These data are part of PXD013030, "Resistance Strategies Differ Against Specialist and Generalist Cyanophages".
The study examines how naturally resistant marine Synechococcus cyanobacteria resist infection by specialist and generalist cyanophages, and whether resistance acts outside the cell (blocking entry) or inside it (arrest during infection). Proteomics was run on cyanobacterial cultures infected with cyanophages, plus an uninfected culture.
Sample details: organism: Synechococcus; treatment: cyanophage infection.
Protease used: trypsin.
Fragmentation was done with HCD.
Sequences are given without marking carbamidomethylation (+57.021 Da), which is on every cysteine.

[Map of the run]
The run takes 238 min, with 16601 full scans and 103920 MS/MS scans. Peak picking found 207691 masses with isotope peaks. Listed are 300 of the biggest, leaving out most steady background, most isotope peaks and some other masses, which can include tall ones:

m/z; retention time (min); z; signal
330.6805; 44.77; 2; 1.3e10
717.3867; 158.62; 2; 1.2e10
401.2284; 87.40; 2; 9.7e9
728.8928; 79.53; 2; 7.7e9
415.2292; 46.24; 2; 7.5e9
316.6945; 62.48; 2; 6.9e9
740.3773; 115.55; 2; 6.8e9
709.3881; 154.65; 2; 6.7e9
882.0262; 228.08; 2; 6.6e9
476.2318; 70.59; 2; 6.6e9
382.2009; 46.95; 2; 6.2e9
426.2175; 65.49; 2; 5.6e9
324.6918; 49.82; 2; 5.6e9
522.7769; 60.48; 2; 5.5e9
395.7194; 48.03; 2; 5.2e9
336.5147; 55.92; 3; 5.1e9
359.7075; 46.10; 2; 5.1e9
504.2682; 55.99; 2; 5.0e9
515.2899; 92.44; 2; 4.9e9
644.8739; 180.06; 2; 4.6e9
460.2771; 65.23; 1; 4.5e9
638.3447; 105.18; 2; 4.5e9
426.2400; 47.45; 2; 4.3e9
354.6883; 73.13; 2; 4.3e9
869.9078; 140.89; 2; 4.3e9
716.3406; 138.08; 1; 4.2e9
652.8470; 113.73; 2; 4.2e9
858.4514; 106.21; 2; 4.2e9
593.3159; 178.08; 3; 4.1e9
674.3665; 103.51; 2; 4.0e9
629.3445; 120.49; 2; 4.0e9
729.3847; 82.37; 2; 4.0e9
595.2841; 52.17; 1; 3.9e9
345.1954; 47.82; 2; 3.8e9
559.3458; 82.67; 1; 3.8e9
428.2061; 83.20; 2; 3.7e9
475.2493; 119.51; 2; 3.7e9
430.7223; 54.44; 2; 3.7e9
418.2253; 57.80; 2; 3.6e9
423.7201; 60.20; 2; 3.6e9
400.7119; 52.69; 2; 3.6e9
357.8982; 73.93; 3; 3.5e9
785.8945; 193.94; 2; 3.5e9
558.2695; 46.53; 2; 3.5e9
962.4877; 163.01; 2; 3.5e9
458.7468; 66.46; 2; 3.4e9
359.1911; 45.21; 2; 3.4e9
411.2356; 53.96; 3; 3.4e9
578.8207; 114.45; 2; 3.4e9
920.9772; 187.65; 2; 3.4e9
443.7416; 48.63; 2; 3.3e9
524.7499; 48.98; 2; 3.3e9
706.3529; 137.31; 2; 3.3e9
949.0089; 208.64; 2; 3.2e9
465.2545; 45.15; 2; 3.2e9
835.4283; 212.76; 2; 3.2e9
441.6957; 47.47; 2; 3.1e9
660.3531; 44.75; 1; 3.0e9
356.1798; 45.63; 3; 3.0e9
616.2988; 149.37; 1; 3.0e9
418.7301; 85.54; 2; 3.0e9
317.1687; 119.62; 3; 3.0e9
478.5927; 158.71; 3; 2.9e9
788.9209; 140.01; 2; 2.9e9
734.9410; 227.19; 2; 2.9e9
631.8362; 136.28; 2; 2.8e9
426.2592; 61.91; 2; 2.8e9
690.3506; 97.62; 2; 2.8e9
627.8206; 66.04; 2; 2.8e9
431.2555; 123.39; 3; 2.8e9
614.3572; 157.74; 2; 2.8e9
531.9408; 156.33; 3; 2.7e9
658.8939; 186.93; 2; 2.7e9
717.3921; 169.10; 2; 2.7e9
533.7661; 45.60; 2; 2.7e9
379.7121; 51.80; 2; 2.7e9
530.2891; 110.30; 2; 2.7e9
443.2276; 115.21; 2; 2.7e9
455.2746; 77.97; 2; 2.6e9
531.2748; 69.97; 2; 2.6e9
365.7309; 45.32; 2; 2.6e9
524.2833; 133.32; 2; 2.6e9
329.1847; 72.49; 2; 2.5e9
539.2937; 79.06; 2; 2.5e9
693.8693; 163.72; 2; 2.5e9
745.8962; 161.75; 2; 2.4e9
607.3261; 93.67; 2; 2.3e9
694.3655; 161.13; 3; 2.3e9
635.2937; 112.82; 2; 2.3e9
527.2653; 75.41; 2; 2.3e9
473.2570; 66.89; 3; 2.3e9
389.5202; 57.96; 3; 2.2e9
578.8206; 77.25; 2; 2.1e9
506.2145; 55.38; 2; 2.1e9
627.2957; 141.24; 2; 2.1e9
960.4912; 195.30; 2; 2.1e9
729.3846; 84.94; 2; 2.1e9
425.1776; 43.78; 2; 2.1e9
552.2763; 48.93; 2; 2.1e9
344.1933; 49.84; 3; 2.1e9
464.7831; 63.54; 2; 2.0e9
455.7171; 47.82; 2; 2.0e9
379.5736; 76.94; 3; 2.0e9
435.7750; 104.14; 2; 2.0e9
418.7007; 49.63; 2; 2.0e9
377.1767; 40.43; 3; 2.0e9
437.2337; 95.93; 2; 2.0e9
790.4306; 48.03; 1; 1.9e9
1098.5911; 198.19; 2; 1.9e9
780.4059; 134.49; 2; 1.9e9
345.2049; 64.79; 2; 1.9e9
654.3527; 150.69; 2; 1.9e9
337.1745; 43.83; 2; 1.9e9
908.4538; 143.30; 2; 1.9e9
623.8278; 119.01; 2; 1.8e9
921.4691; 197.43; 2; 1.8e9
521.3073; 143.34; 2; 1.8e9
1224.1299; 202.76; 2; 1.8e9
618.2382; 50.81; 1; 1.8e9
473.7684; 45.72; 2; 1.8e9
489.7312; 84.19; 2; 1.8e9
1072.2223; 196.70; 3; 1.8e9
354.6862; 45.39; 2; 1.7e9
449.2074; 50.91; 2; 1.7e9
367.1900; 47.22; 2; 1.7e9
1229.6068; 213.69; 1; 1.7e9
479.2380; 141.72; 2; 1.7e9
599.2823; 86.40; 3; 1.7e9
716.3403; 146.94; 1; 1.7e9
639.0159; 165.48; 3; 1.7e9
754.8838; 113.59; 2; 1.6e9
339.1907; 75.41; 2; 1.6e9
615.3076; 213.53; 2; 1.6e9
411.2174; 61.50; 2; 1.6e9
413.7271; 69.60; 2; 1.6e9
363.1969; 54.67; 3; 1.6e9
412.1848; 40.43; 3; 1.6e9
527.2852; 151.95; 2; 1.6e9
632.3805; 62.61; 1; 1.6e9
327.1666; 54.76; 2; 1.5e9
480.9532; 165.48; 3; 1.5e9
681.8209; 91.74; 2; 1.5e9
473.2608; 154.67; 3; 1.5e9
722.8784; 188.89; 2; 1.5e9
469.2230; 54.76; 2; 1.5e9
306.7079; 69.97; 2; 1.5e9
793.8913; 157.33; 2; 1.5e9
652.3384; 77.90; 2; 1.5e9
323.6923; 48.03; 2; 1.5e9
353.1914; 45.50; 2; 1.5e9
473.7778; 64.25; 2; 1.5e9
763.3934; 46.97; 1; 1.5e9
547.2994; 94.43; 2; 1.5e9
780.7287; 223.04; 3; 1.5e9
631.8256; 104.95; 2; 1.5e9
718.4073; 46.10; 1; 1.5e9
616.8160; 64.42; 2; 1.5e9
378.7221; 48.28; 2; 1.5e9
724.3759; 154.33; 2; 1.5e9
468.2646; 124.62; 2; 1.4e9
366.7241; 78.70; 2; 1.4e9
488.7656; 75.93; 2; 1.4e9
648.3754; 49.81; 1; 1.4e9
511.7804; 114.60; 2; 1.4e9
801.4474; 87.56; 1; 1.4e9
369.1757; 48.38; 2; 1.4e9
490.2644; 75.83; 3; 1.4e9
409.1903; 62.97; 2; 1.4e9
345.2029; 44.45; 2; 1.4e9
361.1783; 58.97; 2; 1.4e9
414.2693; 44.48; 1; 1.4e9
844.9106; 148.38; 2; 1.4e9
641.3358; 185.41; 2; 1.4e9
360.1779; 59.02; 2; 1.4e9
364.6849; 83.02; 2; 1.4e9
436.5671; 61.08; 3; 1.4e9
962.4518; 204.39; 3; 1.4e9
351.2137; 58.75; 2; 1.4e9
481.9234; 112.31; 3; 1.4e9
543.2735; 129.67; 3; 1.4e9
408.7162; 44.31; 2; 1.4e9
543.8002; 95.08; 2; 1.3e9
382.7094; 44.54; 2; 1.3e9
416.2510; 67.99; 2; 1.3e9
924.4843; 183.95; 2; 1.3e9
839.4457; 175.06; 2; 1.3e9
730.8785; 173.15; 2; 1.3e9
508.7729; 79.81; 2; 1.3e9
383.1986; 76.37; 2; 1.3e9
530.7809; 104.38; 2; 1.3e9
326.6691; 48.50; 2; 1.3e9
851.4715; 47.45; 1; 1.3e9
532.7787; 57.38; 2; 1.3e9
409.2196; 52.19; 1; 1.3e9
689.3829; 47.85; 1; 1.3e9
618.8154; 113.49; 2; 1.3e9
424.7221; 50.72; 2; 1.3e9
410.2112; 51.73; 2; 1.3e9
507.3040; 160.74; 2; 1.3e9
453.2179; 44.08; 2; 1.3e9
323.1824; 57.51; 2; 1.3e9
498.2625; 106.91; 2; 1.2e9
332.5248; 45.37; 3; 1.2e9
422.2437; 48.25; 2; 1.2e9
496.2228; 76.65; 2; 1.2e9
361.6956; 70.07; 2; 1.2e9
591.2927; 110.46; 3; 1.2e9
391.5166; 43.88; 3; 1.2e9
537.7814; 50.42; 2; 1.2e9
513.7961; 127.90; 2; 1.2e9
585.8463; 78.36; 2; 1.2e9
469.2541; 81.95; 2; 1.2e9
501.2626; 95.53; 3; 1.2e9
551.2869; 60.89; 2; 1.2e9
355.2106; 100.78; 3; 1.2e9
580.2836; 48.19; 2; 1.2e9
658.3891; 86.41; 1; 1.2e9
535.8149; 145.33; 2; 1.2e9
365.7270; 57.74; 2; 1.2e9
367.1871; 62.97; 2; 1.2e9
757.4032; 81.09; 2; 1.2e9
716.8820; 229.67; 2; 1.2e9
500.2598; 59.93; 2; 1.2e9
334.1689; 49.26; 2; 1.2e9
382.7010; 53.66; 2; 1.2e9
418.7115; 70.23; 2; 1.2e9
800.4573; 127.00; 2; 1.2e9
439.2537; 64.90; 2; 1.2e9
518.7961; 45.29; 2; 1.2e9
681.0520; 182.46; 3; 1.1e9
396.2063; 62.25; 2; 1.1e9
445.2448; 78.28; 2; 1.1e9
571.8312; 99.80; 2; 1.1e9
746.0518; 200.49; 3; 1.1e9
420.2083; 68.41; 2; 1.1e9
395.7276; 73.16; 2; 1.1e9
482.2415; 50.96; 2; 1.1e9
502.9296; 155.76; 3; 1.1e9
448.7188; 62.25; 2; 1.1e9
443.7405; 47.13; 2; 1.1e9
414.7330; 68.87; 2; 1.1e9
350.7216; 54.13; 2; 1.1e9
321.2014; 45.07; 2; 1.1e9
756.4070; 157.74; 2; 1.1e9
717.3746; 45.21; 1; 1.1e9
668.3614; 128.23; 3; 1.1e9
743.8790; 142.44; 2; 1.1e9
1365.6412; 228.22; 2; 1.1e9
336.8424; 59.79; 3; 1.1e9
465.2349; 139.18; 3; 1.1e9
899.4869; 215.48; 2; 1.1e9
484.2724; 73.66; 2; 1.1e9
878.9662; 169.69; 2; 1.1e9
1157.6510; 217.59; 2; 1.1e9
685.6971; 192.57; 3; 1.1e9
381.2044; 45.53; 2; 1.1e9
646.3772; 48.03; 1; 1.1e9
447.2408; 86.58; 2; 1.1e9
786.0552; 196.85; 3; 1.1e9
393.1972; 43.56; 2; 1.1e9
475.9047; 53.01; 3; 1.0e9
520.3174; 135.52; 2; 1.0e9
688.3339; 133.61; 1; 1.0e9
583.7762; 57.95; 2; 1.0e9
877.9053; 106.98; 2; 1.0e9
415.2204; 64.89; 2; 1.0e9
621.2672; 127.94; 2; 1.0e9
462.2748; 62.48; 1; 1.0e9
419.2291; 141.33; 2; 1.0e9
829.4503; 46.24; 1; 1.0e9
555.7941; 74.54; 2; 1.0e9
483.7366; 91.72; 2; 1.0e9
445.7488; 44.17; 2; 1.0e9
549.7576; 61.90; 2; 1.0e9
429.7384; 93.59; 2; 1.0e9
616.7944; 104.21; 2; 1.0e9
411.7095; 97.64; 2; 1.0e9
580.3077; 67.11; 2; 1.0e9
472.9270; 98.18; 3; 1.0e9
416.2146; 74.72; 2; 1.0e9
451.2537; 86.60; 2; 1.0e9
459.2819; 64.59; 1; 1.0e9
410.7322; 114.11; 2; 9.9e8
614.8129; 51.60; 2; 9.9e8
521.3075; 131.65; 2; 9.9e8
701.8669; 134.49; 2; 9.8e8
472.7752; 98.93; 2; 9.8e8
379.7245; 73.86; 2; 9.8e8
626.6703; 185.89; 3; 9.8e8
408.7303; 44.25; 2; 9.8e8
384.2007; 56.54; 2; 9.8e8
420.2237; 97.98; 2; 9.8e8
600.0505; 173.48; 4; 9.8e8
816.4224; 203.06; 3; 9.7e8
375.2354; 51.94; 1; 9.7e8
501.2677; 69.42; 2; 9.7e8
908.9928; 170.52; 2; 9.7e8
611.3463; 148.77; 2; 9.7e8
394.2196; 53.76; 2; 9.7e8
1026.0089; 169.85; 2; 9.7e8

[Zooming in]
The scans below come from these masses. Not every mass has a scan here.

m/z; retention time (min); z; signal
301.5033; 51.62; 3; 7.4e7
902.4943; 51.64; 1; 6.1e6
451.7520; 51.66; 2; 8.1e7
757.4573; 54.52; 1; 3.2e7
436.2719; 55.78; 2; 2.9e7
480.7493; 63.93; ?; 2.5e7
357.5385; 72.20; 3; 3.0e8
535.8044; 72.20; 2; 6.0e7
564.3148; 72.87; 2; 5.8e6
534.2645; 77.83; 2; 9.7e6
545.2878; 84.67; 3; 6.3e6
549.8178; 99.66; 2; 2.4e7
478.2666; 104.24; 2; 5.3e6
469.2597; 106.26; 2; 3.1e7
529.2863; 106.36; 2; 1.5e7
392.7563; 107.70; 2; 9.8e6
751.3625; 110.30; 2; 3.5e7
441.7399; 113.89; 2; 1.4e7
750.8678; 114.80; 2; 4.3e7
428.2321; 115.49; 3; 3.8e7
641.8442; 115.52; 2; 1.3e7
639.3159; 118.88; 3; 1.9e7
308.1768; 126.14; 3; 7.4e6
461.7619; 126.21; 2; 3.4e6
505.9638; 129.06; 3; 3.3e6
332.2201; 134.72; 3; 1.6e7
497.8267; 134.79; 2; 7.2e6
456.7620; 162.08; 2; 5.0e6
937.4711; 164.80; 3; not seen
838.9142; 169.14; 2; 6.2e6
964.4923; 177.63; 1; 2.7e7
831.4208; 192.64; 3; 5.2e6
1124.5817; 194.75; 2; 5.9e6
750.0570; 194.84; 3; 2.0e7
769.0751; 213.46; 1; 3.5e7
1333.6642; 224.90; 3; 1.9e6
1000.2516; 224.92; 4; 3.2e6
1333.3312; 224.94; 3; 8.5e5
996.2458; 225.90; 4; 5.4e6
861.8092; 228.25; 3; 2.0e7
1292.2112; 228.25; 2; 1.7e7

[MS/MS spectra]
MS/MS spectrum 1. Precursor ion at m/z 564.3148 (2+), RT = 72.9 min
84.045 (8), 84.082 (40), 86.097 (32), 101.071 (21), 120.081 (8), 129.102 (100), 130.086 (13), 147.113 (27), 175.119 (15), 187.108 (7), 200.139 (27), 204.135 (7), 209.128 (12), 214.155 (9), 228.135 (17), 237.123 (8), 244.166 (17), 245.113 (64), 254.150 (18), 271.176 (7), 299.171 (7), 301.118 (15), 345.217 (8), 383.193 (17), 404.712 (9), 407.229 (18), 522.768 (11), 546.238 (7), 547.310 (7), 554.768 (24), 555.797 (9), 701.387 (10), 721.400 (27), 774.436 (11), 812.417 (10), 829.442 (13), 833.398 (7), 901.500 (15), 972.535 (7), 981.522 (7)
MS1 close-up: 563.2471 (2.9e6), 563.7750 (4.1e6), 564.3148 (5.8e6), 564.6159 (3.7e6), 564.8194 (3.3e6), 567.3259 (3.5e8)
Matched peaks: none
Candidate sequences: none found

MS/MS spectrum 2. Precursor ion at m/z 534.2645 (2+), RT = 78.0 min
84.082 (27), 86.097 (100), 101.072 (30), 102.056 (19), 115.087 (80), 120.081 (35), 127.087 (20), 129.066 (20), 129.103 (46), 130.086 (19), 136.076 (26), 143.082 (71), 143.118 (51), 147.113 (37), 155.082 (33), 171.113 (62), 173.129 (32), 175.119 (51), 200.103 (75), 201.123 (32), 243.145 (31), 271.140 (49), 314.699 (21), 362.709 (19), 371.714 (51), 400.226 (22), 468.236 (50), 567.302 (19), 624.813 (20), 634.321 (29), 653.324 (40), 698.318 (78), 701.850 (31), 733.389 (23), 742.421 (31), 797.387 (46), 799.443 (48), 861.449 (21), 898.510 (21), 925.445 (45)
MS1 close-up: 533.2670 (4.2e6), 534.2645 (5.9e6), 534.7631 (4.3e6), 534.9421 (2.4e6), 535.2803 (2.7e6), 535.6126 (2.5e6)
Matched peaks:
y1	147.11
y6	698.32
y7	797.39
y9	925.45
b2	143.08
b3	200.10
b4	271.14
y1-H2O	129.10
y1-NH3	130.09
y6-CH4SO	634.32
y7-CH4SO	733.39
y9-CH4SO	861.45
a2	115.09
a4	243.15
imm. K-NH3	84.08
imm. E	102.06
imm. F	120.08
Candidate sequences:
1. AAGAVAM[Oxidation]FGEK - 99%

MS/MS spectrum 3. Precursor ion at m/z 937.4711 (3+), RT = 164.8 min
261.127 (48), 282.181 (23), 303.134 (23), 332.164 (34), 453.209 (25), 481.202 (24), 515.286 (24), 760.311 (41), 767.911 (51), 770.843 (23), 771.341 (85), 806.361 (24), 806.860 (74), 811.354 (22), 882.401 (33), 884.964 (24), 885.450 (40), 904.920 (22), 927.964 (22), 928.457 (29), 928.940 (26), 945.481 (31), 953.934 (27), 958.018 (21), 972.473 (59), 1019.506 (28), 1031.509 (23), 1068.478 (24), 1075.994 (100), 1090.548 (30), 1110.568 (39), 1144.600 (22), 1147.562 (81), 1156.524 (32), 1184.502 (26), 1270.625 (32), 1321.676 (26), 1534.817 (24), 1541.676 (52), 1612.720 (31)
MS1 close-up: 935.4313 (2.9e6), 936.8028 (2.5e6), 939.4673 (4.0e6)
Matched peaks:
y6	515.29
b14	1534.82
b14++	767.91
b17++	945.48
b21++	1147.56
Candidate sequences:
1. LVLKDKPPEDGNEVPEEFAADPLAGAS picked at isotope +2 - 60%

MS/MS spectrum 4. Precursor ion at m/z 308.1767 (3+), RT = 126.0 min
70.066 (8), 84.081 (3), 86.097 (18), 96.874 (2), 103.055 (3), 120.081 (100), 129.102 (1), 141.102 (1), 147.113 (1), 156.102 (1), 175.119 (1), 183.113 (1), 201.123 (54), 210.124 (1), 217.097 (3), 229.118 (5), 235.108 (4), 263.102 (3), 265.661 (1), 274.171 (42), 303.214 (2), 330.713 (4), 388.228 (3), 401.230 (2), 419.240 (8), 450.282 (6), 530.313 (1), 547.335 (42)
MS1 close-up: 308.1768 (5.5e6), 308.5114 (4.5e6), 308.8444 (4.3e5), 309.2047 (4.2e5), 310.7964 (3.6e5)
Matched peaks:
y1	147.11
y2	303.21
y3	450.28
y4	547.34
y4++	274.17
y5++	330.71
y6++	388.23
b2	263.10
y1-H2O	129.10
y4-NH3	530.31
y4-NH3++	265.66
a2	235.11
int(DI-CO)	201.12
int(DI)	229.12
int(PFR)	401.23
imm. P	70.07
imm. K-NH3	84.08
imm. L/I	86.10
imm. F	120.08
Candidate sequences:
1. FDIPFRK - 99%

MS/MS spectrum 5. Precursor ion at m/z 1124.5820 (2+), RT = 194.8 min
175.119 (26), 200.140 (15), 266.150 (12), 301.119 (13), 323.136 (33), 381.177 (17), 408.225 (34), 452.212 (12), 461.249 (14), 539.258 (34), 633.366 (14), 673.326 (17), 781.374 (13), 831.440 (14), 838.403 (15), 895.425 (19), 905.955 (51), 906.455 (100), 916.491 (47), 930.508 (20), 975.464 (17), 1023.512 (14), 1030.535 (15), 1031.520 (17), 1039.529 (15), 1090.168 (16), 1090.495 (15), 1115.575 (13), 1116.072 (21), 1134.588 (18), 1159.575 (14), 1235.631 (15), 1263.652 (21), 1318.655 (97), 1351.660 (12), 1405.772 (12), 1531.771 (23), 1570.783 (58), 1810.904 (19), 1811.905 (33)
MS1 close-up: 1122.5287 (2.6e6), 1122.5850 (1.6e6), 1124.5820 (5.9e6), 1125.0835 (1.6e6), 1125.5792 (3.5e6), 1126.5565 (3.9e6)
Matched peaks:
y1	175.12
y5	539.26
y8	838.40
y9	975.46
y12	1318.66
y14	1531.77
y20++	1039.53
b9	831.44
b10	930.51
y20-H2O++	1030.54
p-H2O++	1115.58
p-NH3++	1116.07
Candidate sequences:
1. AVLGGFTANVPVFHAIDGSGYR - 90%

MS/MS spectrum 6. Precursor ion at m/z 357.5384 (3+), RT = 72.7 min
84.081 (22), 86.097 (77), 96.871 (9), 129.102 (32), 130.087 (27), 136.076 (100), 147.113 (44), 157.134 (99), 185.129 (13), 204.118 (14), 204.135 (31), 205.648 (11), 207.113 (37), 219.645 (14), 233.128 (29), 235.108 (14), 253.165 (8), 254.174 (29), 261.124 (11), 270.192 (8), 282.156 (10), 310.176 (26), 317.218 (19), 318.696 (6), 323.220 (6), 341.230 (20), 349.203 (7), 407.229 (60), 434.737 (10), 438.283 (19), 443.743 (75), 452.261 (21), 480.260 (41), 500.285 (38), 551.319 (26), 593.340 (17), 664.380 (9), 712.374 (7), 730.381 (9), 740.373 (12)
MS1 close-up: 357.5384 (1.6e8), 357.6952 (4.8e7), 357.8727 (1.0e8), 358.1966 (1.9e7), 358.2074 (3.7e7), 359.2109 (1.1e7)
Matched peaks:
y1	147.11
y2	310.18
y3	407.23
y3++	204.12
y6	730.38
y7++	443.74
y8++	500.29
b2	185.13
b3	341.23
b4	438.28
b4++	219.65
b6	664.38
y1-H2O	129.10
y1-NH3	130.09
y6-H2O	712.37
y7-H2O++	434.74
b3-H2O	323.22
a2	157.13
int(PY-CO)	233.13
int(PY)	261.12
int(IR)	270.19
int(RPPE)	480.26
imm. K-NH3	84.08
imm. L/I	86.10
imm. Y	136.08
Candidate sequences:
1. AIRPPEPYK - 99%

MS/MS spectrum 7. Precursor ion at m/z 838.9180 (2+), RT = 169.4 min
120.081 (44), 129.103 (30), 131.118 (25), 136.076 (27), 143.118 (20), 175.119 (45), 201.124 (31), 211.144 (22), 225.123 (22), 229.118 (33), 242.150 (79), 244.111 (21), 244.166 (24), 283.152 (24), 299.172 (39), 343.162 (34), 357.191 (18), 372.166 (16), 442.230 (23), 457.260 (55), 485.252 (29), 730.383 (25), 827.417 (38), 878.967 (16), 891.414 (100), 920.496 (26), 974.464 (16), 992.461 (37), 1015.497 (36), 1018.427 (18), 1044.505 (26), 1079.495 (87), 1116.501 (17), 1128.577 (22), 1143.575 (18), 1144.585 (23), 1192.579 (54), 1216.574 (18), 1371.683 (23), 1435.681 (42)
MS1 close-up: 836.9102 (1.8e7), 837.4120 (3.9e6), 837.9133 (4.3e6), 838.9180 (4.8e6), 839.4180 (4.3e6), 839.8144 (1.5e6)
Matched peaks:
y1	175.12
y7	891.41
y8	992.46
y9	1079.50
y10	1192.58
y12	1435.68
b2	242.15
b3	299.17
b4	485.25
y7-CH4SO	827.42
y9-CH4SO	1015.50
y10-CH4SO	1128.58
y12-CH4SO	1371.68
b2-NH3	225.12
int(LS)	201.12
int(GWL)	357.19
int(QGW)	372.17
Candidate sequences:
1. LQGWLSTPAWM[Oxidation]QSR - 99%

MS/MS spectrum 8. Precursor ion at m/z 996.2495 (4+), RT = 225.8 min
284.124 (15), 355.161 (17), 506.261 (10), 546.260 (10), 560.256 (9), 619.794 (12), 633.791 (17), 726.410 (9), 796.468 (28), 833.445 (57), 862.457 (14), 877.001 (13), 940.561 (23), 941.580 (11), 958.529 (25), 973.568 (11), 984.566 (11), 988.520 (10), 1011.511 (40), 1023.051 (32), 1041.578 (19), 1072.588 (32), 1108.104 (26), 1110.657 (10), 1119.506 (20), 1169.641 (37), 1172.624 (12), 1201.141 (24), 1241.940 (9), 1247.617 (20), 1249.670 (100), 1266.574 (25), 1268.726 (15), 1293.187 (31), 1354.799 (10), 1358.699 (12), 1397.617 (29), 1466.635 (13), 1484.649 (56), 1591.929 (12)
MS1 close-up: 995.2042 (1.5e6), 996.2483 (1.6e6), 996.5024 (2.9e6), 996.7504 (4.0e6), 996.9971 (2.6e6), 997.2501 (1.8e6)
Matched peaks:
y8	940.56
y16++	877.00
y17++	958.53
y18++	1023.05
y19++	1072.59
y20++	1108.10
y21++	1172.62
y22++	1201.14
y23++	1249.67
y23+++	833.45
y24++	1293.19
y24+++	862.46
y25++	1358.70
y33+++	1247.62
b9	1119.51
b9++	560.26
b10	1266.57
b10++	633.79
b11	1397.62
b12	1484.65
b12-H2O	1466.64
int(PGE)	284.12
int(PGEA)	355.16
Candidate sequences:
1. IQQDTDRDFFMSPGEAVEYGLIDSVIDKRPIQAVE - 90%

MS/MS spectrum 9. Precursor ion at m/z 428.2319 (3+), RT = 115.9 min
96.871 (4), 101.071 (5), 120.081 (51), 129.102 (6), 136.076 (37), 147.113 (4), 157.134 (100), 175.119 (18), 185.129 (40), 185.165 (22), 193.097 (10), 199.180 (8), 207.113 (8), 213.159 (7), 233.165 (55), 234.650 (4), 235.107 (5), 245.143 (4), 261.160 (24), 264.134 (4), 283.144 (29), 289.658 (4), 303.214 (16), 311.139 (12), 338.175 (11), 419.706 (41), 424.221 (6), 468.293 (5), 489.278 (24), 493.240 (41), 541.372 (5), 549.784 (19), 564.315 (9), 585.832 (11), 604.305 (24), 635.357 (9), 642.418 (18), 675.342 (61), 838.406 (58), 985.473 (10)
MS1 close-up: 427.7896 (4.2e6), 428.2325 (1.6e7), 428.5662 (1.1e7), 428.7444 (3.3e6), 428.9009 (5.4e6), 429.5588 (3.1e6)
Matched peaks:
y1	175.12
y2	303.21
y4	489.28
y4++	245.14
y5	604.31
y6	675.34
y6++	338.18
y7	838.41
y7++	419.71
y8	985.47
y8++	493.24
y9++	549.78
b2	185.13
a2	157.13
int(YA-CO)	207.11
int(LF-CO)	233.17
int(YA)	235.11
int(LF)	261.16
int(FY-CO)	283.14
int(FY)	311.14
int(LFY)	424.22
imm. F	120.08
imm. Y	136.08
Candidate sequences:
1. ALLFYADGEKR - 99%

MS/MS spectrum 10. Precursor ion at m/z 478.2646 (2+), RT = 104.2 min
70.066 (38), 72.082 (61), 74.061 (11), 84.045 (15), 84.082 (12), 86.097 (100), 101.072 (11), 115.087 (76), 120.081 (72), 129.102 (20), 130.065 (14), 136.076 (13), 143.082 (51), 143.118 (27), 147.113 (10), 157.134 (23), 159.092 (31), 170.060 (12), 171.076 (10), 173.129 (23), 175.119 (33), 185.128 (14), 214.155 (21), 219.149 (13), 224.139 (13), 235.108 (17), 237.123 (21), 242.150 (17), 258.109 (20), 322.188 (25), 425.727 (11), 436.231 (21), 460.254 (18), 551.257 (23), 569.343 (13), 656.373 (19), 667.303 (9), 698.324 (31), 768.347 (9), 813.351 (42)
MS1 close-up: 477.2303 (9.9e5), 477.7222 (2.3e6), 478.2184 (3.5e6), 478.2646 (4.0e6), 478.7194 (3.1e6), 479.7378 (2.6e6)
Matched peaks: none
Candidate sequences: not identified

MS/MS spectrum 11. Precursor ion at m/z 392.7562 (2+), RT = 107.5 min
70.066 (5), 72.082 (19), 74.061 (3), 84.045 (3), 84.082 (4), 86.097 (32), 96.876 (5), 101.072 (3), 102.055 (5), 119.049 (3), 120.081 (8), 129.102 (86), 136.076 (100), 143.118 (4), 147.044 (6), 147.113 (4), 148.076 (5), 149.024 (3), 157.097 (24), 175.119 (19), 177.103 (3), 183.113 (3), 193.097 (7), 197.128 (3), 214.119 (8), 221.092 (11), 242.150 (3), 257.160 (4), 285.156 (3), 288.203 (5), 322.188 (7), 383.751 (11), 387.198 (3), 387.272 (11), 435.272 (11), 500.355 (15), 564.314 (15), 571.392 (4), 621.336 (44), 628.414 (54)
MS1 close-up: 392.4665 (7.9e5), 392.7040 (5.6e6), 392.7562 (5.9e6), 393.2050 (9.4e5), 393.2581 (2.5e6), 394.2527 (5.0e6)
Matched peaks:
y1	175.12
y2	288.20
y3	387.27
y4	500.36
y5	571.39
y6	628.41
b2	157.10
b3	214.12
b4	285.16
a2	129.10
a4	257.16
p-H2O++	383.75
int(GAL)	242.15
imm. V	72.08
imm. L/I	86.10
Candidate sequences:
1. GVGALVIR - 99%

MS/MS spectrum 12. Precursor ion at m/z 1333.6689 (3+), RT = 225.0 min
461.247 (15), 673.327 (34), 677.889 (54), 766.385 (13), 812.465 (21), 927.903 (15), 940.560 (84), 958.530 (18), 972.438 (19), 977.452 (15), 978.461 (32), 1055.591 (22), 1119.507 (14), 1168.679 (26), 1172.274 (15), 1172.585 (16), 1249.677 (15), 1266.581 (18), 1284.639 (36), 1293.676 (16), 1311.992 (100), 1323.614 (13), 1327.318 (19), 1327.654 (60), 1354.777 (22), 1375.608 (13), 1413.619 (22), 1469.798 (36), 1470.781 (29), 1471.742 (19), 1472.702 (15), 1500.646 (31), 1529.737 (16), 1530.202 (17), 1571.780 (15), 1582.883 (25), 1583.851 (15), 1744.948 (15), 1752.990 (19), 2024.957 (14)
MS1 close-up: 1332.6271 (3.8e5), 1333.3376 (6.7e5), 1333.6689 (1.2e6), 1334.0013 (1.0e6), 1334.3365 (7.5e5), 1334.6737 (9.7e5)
Matched peaks:
y7	812.47
y8	940.56
y9	1055.59
y10	1168.68
y12	1354.78
y12++	677.89
y13	1469.80
y14	1582.88
y16	1752.99
y17++	958.53
y23++	1249.68
b8	972.44
b9	1119.51
b10	1266.58
b11	1413.62
b12	1500.65
b16++	927.90
b17++	977.45
p-CH4SO+++	1311.99
p-H2O+++	1327.32
p-NH3+++	1327.65
Candidate sequences:
1. IQQDTDRDFFM[Oxidation]SPGEAVEYGLIDSVIDKRPIQAVE picked at isotope +1 - 90%

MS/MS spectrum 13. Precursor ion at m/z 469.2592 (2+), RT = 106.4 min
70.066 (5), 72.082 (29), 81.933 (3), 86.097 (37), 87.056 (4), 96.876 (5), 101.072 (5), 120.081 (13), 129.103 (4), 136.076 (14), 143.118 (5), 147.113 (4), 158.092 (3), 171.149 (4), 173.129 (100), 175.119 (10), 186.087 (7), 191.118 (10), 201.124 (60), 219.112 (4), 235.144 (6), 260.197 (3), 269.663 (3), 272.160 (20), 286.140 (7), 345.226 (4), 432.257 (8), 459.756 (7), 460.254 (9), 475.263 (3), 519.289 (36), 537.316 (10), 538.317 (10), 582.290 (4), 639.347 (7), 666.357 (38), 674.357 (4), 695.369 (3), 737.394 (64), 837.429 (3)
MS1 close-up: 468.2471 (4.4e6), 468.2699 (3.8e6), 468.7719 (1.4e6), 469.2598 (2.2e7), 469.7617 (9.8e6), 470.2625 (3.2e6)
Matched peaks:
y1	175.12
y3	345.23
y4	432.26
y5	519.29
y6	666.36
y7	737.39
b2	201.12
b3	272.16
y1-NH3	158.09
b7-H2O	674.36
a2	173.13
p-H2O++	460.25
int(AF-CO)	191.12
int(AF)	219.11
imm. V	72.08
imm. L/I	86.10
imm. F	120.08
Candidate sequences:
1. SLAFSSVAR - 99%

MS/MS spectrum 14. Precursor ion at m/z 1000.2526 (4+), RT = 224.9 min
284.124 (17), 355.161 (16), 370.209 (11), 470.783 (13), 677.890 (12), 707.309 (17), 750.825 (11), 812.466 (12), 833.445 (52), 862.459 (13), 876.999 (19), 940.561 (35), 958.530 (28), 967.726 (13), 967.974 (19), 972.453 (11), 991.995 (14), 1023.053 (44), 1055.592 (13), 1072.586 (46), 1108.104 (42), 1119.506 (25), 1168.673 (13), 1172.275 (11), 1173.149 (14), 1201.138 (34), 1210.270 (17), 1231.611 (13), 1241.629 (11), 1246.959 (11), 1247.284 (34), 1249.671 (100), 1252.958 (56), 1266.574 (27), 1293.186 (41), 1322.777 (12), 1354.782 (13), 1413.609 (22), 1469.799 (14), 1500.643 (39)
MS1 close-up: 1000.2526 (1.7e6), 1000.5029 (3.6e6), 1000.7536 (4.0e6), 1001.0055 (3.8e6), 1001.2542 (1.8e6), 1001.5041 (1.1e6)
Relative to scan 8, the neutral mass is about 16.01 Da heavier. Shared peaks include that scan's y18++, y19++, y20++, y22++, y23++, y23+++, y24++ and y24+++. Shifted by that mass, divided by the ion's charge: that scan's b11 to 1413.61, b12 to 1500.64, y33+++ to 1252.96.
Matched peaks:
y7	812.47
y8	940.56
y8++	470.78
y9	1055.59
y10	1168.67
y12	1354.78
y12++	677.89
y13	1469.80
y16++	877.00
y17++	958.53
y18++	1023.05
y19++	1072.59
y20++	1108.10
y22++	1201.14
y23++	1249.67
y23+++	833.45
y24++	1293.19
y24+++	862.46
y32+++	1210.27
y33+++	1252.96
b3	370.21
b8	972.45
b9	1119.51
b10	1266.57
b11	1413.61
b11++	707.31
b12	1500.64
b12++	750.83
int(PGE)	284.12
int(PGEA)	355.16
Candidate sequences:
1. IQQDTDRDFFM[Oxidation]SPGEAVEYGLIDSVIDKRPIQAVE - 90%

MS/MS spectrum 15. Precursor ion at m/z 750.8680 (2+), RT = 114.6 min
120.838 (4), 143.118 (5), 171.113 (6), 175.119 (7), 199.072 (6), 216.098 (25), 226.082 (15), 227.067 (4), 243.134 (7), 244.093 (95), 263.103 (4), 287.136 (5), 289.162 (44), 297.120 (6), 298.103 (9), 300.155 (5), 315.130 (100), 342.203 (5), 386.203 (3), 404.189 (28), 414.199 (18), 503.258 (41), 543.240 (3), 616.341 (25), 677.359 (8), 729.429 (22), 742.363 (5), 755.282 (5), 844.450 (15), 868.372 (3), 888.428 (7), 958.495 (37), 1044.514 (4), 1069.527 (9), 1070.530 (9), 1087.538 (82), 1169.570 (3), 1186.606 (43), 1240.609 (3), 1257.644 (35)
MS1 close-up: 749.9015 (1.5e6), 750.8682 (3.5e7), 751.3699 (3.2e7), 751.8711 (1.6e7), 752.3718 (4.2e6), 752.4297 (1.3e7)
Matched peaks:
y1	175.12
y2	289.16
y3	404.19
y4	503.26
y5	616.34
y6	729.43
y7	844.45
y8	958.50
y9	1087.54
y10	1186.61
y11	1257.64
b2	244.09
b3	315.13
b4	414.20
b5	543.24
y9-H2O	1069.53
y10-NH3	1169.57
y11-NH3	1240.61
b2-H2O	226.08
b2-NH3	227.07
b3-H2O	297.12
b3-NH3	298.10
b7-NH3	755.28
b8-NH3	868.37
a2	216.10
a3	287.14
a4	386.20
int(AV-CO)	143.12
int(AV)	171.11
int(EAV)	300.16
int(DLI)	342.20
y9-H2O isotope	1070.53
Candidate sequences:
1. NEAVENDLIVDNR - 99%

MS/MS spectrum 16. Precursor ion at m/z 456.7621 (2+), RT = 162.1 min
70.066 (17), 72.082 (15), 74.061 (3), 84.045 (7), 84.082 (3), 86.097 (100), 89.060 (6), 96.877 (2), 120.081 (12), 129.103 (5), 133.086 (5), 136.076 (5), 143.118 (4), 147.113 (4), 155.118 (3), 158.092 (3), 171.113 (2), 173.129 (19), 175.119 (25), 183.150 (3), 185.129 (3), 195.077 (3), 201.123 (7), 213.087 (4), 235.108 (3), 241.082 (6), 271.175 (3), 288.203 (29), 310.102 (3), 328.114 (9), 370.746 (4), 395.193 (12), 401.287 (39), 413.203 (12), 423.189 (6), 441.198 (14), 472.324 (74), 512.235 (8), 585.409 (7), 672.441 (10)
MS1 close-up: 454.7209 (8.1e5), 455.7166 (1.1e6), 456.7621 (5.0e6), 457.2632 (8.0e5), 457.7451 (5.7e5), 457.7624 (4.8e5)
Matched peaks:
y1	175.12
y2	288.20
y3	401.29
y4	472.32
y5	585.41
y6	672.44
b2	241.08
b3	328.11
b4	441.20
b5	512.24
y1-NH3	158.09
y2-NH3	271.18
b3-H2O	310.10
b4-H2O	423.19
a1	84.05
a2	213.09
a4	413.20
int(SL-CO)	173.13
int(LA)	185.13
int(SL)	201.12
imm. L/I	86.10
Candidate sequences:
1. [Gln->pyro-Glu]-QESLALLR - 99%

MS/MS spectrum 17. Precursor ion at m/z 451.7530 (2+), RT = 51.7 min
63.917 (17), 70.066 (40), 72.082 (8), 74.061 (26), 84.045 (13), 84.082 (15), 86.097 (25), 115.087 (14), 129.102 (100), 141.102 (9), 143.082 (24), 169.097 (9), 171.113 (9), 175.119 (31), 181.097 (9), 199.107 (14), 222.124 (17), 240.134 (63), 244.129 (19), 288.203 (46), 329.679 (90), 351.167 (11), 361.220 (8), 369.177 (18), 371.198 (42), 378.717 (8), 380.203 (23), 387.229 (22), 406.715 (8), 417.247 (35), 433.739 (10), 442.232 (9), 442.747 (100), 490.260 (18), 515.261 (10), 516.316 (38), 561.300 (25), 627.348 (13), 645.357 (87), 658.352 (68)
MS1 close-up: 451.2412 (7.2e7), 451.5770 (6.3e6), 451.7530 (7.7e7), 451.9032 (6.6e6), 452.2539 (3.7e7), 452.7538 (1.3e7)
Matched peaks:
y1	175.12
y2	288.20
y3	417.25
y4	516.32
y5	645.36
y6++	387.23
y5-H2O	627.35
y6-NH3++	378.72
b2-H2O	240.13
b3-H2O	369.18
p-H2O++	442.75
imm. V	72.08
imm. E-H2O	84.05
imm. K-NH3	84.08
imm. L/I	86.10
Candidate sequences:
1. EKEVELR - 99%
Probably mixed in: AATPAEVSR (2+), giving b2 143.08, b3 244.13, y3 361.22, y4 490.26, y5 561.30, y6 658.35

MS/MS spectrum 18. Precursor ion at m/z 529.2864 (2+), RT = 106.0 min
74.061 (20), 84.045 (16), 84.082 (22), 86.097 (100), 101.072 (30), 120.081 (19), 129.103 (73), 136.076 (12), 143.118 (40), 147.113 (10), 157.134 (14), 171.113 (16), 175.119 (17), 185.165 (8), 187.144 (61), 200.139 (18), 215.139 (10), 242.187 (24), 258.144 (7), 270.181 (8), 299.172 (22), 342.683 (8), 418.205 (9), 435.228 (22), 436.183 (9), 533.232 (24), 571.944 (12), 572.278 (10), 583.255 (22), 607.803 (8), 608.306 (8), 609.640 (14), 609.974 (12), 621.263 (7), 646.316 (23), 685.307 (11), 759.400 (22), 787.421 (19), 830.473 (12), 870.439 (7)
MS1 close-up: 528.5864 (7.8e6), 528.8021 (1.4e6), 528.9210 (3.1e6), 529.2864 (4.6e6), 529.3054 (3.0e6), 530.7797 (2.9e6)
Matched peaks:
y1	175.12
y3	418.21
y4	533.23
y5	646.32
y6	759.40
b2	171.11
b3	299.17
y7-NH3	870.44
y7-H2O++	435.23
a2	143.12
imm. Q-NH3	84.05
imm. L/I	86.10
imm. Q	101.07
Candidate sequences:
1. GIQLIDQDR - 99%

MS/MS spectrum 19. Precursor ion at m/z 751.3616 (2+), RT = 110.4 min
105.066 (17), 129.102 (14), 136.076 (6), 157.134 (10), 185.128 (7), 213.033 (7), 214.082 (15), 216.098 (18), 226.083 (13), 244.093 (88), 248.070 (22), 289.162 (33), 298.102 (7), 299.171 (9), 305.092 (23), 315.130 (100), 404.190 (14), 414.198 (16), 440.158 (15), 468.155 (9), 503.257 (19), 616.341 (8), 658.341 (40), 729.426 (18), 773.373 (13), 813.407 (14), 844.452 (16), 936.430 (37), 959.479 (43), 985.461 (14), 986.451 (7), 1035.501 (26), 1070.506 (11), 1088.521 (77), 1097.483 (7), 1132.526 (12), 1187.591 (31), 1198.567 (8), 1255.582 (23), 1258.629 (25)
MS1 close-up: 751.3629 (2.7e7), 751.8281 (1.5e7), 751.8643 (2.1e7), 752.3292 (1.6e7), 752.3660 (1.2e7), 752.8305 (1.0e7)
Against scan 15, the neutral mass is about 0.99 Da heavier. Recurring here: scan 15's b3, b4, y2, y3, y4, y5, y6 and y7. Moved by the same mass: scan 15's y8 to 959.48, y9 to 1088.52, y10 to 1187.59, y11 to 1258.63.
Matched peaks:
y2	289.16
y3	404.19
y4	503.26
y5	616.34
y6	729.43
y7	844.45
y8	959.48
y9	1088.52
y10	1187.59
y11	1258.63
b2	244.09
b3	315.13
b4	414.20
y9-H2O	1070.51
b2-H2O	226.08
b3-NH3	298.10
a2	216.10
Candidate sequences:
1. NEAVEN[Deamidated]DLIVDNR - 99%

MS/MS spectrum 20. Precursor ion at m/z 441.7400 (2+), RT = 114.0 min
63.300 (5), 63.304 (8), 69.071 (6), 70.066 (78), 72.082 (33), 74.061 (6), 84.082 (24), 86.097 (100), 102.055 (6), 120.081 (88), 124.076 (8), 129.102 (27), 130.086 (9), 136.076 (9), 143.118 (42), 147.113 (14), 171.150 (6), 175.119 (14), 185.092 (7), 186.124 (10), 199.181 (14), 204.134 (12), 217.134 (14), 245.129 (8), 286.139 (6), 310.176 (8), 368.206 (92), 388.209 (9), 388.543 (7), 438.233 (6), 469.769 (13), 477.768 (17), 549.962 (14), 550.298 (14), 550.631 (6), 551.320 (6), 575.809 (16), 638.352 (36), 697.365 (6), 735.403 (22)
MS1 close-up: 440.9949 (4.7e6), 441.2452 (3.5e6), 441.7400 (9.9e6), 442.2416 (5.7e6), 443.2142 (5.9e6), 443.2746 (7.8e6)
Matched peaks:
y1	147.11
y2	310.18
y3	438.23
y4	551.32
y5	638.35
y6	735.40
y6++	368.21
b2	245.13
y1-H2O	129.10
y1-NH3	130.09
a2	217.13
int(PS)	185.09
imm. P	70.07
imm. K-NH3	84.08
imm. L/I	86.10
imm. F	120.08
imm. Y	136.08
Candidate sequences:
1. FPSIQYK - 99%

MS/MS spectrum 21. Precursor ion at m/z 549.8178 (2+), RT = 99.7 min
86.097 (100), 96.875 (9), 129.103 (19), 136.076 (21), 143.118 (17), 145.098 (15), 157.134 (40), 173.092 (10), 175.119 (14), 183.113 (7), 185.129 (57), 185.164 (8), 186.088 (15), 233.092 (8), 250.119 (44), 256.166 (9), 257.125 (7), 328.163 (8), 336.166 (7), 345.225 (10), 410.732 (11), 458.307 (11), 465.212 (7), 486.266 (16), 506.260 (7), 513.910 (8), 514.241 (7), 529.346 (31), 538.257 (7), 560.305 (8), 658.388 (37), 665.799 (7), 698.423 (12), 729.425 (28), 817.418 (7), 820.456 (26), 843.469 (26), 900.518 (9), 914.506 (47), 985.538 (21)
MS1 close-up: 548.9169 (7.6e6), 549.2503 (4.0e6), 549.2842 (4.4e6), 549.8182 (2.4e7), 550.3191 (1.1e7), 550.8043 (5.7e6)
Matched peaks:
y1	175.12
y3	345.23
y4	458.31
y5	529.35
y6	658.39
y7	729.43
y8	843.47
y9	914.51
y10	985.54
b2	185.13
b3	256.17
a2	157.13
int(AN)	186.09
int(AAN)	257.13
int(AANA)	328.16
imm. L/I	86.10
Candidate sequences:
1. IAANAEAIVAR - 99%

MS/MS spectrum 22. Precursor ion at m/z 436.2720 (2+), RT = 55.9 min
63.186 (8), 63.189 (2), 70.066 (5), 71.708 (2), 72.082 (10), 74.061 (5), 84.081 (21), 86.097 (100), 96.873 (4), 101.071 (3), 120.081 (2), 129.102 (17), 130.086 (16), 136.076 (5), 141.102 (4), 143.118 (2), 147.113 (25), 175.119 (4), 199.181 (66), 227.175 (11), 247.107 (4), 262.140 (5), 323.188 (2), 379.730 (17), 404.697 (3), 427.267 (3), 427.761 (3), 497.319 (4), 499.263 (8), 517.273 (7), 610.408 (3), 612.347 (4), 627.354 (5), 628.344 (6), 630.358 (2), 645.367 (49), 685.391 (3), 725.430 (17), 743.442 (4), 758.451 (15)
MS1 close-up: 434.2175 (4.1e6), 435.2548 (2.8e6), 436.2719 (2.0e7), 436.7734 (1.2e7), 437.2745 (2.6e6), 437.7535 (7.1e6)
Matched peaks:
y1	147.11
y2	262.14
y5	645.37
y5++	323.19
y6	758.45
y6++	379.73
b2	227.18
b4	497.32
b5	610.41
b6	725.43
y1-H2O	129.10
y1-NH3	130.09
y5-H2O	627.35
y5-NH3	628.34
a2	199.18
p-H2O++	427.27
p-NH3++	427.76
int(NRLD)	499.26
imm. K-NH3	84.08
imm. L/I	86.10
Candidate sequences:
1. LINRLDK - 99%

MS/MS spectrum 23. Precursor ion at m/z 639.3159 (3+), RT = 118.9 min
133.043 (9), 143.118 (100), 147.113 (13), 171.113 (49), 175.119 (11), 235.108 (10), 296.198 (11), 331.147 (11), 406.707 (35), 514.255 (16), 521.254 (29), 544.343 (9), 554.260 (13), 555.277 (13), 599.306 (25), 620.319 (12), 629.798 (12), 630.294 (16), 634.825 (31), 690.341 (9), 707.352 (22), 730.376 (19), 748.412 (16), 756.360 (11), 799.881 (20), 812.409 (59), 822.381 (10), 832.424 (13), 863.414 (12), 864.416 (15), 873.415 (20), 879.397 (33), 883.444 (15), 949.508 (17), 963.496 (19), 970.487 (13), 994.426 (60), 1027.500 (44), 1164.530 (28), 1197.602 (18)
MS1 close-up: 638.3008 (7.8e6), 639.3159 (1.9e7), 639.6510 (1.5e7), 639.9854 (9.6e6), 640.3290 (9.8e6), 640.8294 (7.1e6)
Matched peaks:
y1	147.11
y8	812.41
y8++	406.71
y9	883.44
y11	1027.50
y11++	514.26
y13	1197.60
y13++	599.31
y14++	634.83
y16++	756.36
y17++	799.88
y18++	873.42
b2	171.11
y8-CH4SO	748.41
y11-CH4SO	963.50
y15-H2O++	690.34
y18-H2O++	864.42
b6-H2O	630.29
a2	143.12
int(FS)	235.11
Candidate sequences:
1. GIFSNEAGLGSAPM[Oxidation]AHAAAK - 99%

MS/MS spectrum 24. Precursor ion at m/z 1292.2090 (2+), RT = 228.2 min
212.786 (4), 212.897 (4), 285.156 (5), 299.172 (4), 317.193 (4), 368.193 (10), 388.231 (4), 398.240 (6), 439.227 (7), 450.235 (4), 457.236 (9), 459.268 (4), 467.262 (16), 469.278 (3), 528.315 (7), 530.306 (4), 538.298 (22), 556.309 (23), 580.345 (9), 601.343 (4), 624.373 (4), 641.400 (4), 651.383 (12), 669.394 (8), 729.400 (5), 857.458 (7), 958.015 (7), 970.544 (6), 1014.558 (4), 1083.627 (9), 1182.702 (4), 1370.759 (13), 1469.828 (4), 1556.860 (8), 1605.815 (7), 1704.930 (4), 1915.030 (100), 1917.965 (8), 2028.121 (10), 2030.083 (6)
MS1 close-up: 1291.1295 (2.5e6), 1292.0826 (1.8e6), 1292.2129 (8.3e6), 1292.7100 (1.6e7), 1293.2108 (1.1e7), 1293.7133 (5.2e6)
Matched peaks:
y3	317.19
y4	388.23
y5	459.27
y6	530.31
y7	601.34
y8	729.40
y9	857.46
y10	970.54
y11	1083.63
y12	1182.70
y14	1370.76
y15	1469.83
y16	1556.86
y19	1915.03
y19++	958.02
y20	2028.12
y20++	1014.56
b7	556.31
b8	669.39
b5-H2O	368.19
b6-H2O	439.23
b7-H2O	538.30
b8-H2O	651.38
a7	528.32
a8	641.40
int(GGAV)	285.16
int(IGGA)	299.17
Candidate sequences:
1. ASIGGAVIPNFSVGMVLLQQAAAAAAR - 99%

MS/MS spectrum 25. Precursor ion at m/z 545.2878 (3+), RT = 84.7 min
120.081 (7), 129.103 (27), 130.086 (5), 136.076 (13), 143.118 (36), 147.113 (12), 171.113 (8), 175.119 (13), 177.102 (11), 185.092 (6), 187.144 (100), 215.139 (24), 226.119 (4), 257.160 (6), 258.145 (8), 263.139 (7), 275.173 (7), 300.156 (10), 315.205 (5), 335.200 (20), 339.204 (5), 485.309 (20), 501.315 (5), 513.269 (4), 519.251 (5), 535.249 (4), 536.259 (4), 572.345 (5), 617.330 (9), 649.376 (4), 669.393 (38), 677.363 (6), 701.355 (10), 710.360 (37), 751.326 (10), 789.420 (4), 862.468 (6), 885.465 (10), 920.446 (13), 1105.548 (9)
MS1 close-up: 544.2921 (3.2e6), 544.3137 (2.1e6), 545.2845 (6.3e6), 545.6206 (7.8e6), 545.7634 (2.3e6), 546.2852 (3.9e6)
Matched peaks:
y1	147.11
y2	275.17
y4	485.31
y5	572.35
y6	669.39
y6++	335.20
y8	885.47
y10	1105.55
y11++	617.33
y13++	710.36
b2	215.14
y1-H2O	129.10
y1-NH3	130.09
y2-H2O	257.16
y2-NH3	258.15
y13-H2O++	701.36
a2	187.14
int(PS)	185.09
int(LAD)	300.16
int(PIQ)	339.20
imm. Y	136.08
Candidate sequences:
1. TLADKGYSEPSPIQK - 99%

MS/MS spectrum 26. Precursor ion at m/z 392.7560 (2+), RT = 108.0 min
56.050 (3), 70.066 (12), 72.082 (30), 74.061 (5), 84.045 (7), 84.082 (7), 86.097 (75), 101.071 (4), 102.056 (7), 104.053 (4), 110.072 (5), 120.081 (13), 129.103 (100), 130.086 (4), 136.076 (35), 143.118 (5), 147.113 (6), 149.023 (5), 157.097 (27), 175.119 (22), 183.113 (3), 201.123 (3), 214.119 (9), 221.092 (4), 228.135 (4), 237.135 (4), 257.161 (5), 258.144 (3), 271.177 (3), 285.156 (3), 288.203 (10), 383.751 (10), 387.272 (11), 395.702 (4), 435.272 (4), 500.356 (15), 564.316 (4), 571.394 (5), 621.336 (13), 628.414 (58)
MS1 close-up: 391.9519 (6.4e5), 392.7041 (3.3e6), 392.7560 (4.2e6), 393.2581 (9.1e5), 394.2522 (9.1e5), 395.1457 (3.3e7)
Same precursor as scan 11 and at about the same time. Shared peaks include scan 11's b3, b4, y1, y2, y3, y4, y5 and y6.
Matched peaks:
y1	175.12
y2	288.20
y3	387.27
y4	500.36
y5	571.39
y6	628.41
b2	157.10
b3	214.12
b4	285.16
y2-NH3	271.18
a2	129.10
a4	257.16
p-H2O++	383.75
int(VGA)	228.14
imm. V	72.08
imm. L/I	86.10
Candidate sequences:
1. GVGALVIR - 99%

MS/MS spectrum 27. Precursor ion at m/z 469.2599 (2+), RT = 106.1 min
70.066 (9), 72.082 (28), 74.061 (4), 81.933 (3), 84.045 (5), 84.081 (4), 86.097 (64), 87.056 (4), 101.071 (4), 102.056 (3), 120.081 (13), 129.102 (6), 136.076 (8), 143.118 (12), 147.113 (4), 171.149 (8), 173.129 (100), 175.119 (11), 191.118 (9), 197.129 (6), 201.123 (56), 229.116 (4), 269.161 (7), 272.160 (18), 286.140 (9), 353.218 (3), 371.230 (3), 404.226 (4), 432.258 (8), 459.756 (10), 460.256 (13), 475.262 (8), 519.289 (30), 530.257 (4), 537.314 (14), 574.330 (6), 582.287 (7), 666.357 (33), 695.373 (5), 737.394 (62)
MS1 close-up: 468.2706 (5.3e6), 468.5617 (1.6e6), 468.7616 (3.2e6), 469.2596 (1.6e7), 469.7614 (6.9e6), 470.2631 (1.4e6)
Same precursor as scan 13 and at about the same time. Recurring here: that scan's b2, b3, y1, y4, y5, y6 and y7.
Matched peaks:
y1	175.12
y4	432.26
y5	519.29
y6	666.36
y7	737.39
b2	201.12
b3	272.16
a2	173.13
p-H2O++	460.26
imm. V	72.08
imm. L/I	86.10
imm. F	120.08
Candidate sequences:
1. SLAFSSVAR - 99%

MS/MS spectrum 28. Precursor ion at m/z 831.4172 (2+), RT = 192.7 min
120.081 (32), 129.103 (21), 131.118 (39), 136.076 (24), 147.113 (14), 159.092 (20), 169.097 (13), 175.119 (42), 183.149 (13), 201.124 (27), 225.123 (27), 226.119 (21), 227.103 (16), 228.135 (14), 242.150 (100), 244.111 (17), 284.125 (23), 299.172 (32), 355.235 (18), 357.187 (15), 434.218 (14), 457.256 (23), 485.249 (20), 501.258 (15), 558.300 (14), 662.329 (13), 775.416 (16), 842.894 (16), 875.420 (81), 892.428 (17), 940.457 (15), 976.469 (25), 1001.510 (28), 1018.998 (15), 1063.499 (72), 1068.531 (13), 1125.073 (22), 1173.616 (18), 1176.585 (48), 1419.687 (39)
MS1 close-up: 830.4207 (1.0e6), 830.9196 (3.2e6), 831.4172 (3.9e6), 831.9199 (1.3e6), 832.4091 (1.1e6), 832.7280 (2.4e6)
Matched peaks:
y1	175.12
y7	875.42
y8	976.47
y9	1063.50
y10	1176.59
y12	1419.69
b2	242.15
b3	299.17
b4	485.25
b2-NH3	225.12
a4	457.26
int(PA)	169.10
int(LS)	201.12
int(GW)	244.11
imm. W	159.09
Candidate sequences:
1. LQGWLSTPAWMQSR picked at isotope +1 - 99%

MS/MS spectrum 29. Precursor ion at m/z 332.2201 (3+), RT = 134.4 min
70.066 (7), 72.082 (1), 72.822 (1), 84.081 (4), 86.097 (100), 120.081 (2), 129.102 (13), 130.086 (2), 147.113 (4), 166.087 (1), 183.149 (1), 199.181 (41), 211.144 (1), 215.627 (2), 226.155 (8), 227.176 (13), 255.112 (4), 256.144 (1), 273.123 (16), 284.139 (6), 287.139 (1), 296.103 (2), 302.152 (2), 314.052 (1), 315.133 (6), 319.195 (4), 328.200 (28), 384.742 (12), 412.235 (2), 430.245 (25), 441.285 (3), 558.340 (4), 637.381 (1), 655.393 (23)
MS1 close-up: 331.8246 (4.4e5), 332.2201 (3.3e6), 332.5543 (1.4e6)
Matched peaks:
y1	147.11
y3	430.25
y3++	215.63
y4	558.34
y5	655.39
y5++	328.20
y6++	384.74
y7++	441.29
b2	227.18
y1-H2O	129.10
y1-NH3	130.09
y3-H2O	412.24
a2	199.18
int(LP-CO)	183.15
int(LP)	211.14
int(PK)	226.16
int(PW-CO)	256.14
int(PW)	284.14
imm. P	70.07
imm. K-NH3	84.08
imm. L/I	86.10
Candidate sequences:
1. LLLPKPWK - 99%

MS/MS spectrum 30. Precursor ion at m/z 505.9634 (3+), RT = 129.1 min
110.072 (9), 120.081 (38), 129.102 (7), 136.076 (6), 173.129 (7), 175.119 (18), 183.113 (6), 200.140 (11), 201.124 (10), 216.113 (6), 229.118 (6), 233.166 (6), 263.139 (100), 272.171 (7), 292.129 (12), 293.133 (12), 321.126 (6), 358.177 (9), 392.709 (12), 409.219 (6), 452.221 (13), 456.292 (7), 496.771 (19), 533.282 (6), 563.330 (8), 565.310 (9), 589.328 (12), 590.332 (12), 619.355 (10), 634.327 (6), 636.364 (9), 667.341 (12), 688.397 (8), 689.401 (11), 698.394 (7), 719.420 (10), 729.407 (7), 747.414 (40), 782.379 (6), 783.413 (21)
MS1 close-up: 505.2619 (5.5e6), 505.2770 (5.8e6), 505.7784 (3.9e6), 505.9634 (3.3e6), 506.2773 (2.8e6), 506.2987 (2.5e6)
Matched peaks:
y1	175.12
y2	272.17
y4	456.29
y6	698.39
b5	563.33
b7	719.42
imm. H	110.07
Candidate sequences:
1. HAQLLVGVNQAIPR - 90%

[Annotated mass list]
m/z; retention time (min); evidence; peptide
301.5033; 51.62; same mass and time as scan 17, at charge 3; EKEVELR
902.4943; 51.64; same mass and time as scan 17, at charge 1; EKEVELR
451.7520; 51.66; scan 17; EKEVELR
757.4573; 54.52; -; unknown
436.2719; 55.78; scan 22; LINRLDK
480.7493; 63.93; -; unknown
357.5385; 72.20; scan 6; AIRPPEPYK
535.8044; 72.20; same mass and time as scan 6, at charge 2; AIRPPEPYK
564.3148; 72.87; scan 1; unknown
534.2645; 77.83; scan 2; AAGAVAM[Oxidation]FGEK
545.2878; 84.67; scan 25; TLADKGYSEPSPIQK
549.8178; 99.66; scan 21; IAANAEAIVAR
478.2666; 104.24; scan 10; unknown
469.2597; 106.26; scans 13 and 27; SLAFSSVAR
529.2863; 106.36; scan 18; GIQLIDQDR
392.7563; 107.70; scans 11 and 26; GVGALVIR
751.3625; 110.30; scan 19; NEAVEN[Deamidated]DLIVDNR
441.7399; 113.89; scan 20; FPSIQYK
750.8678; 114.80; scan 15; NEAVENDLIVDNR
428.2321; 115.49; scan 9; ALLFYADGEKR
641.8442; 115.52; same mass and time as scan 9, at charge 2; ALLFYADGEKR
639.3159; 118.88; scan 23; GIFSNEAGLGSAPM[Oxidation]AHAAAK
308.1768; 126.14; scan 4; FDIPFRK
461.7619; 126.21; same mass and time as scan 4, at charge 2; FDIPFRK
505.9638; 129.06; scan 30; HAQLLVGVNQAIPR
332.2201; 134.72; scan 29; LLLPKPWK
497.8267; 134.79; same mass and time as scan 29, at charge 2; LLLPKPWK
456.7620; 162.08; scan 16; [Gln->pyro-Glu]-QESLALLR
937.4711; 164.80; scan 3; LVLKDKPPEDGNEVPEEFAADPLAGAS picked at isotope +2 (uncertain)
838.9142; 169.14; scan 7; LQGWLSTPAWM[Oxidation]QSR
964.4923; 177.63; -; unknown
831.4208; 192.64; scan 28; LQGWLSTPAWMQSR picked at isotope +1
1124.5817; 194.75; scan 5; AVLGGFTANVPVFHAIDGSGYR
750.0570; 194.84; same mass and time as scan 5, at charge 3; AVLGGFTANVPVFHAIDGSGYR
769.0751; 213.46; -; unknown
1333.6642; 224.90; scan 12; IQQDTDRDFFM[Oxidation]SPGEAVEYGLIDSVIDKRPIQAVE picked at isotope +1
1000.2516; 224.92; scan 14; IQQDTDRDFFM[Oxidation]SPGEAVEYGLIDSVIDKRPIQAVE
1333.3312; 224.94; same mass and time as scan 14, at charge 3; IQQDTDRDFFM[Oxidation]SPGEAVEYGLIDSVIDKRPIQAVE
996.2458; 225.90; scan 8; IQQDTDRDFFMSPGEAVEYGLIDSVIDKRPIQAVE
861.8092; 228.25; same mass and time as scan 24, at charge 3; ASIGGAVIPNFSVGMVLLQQAAAAAAR
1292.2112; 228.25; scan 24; ASIGGAVIPNFSVGMVLLQQAAAAAAR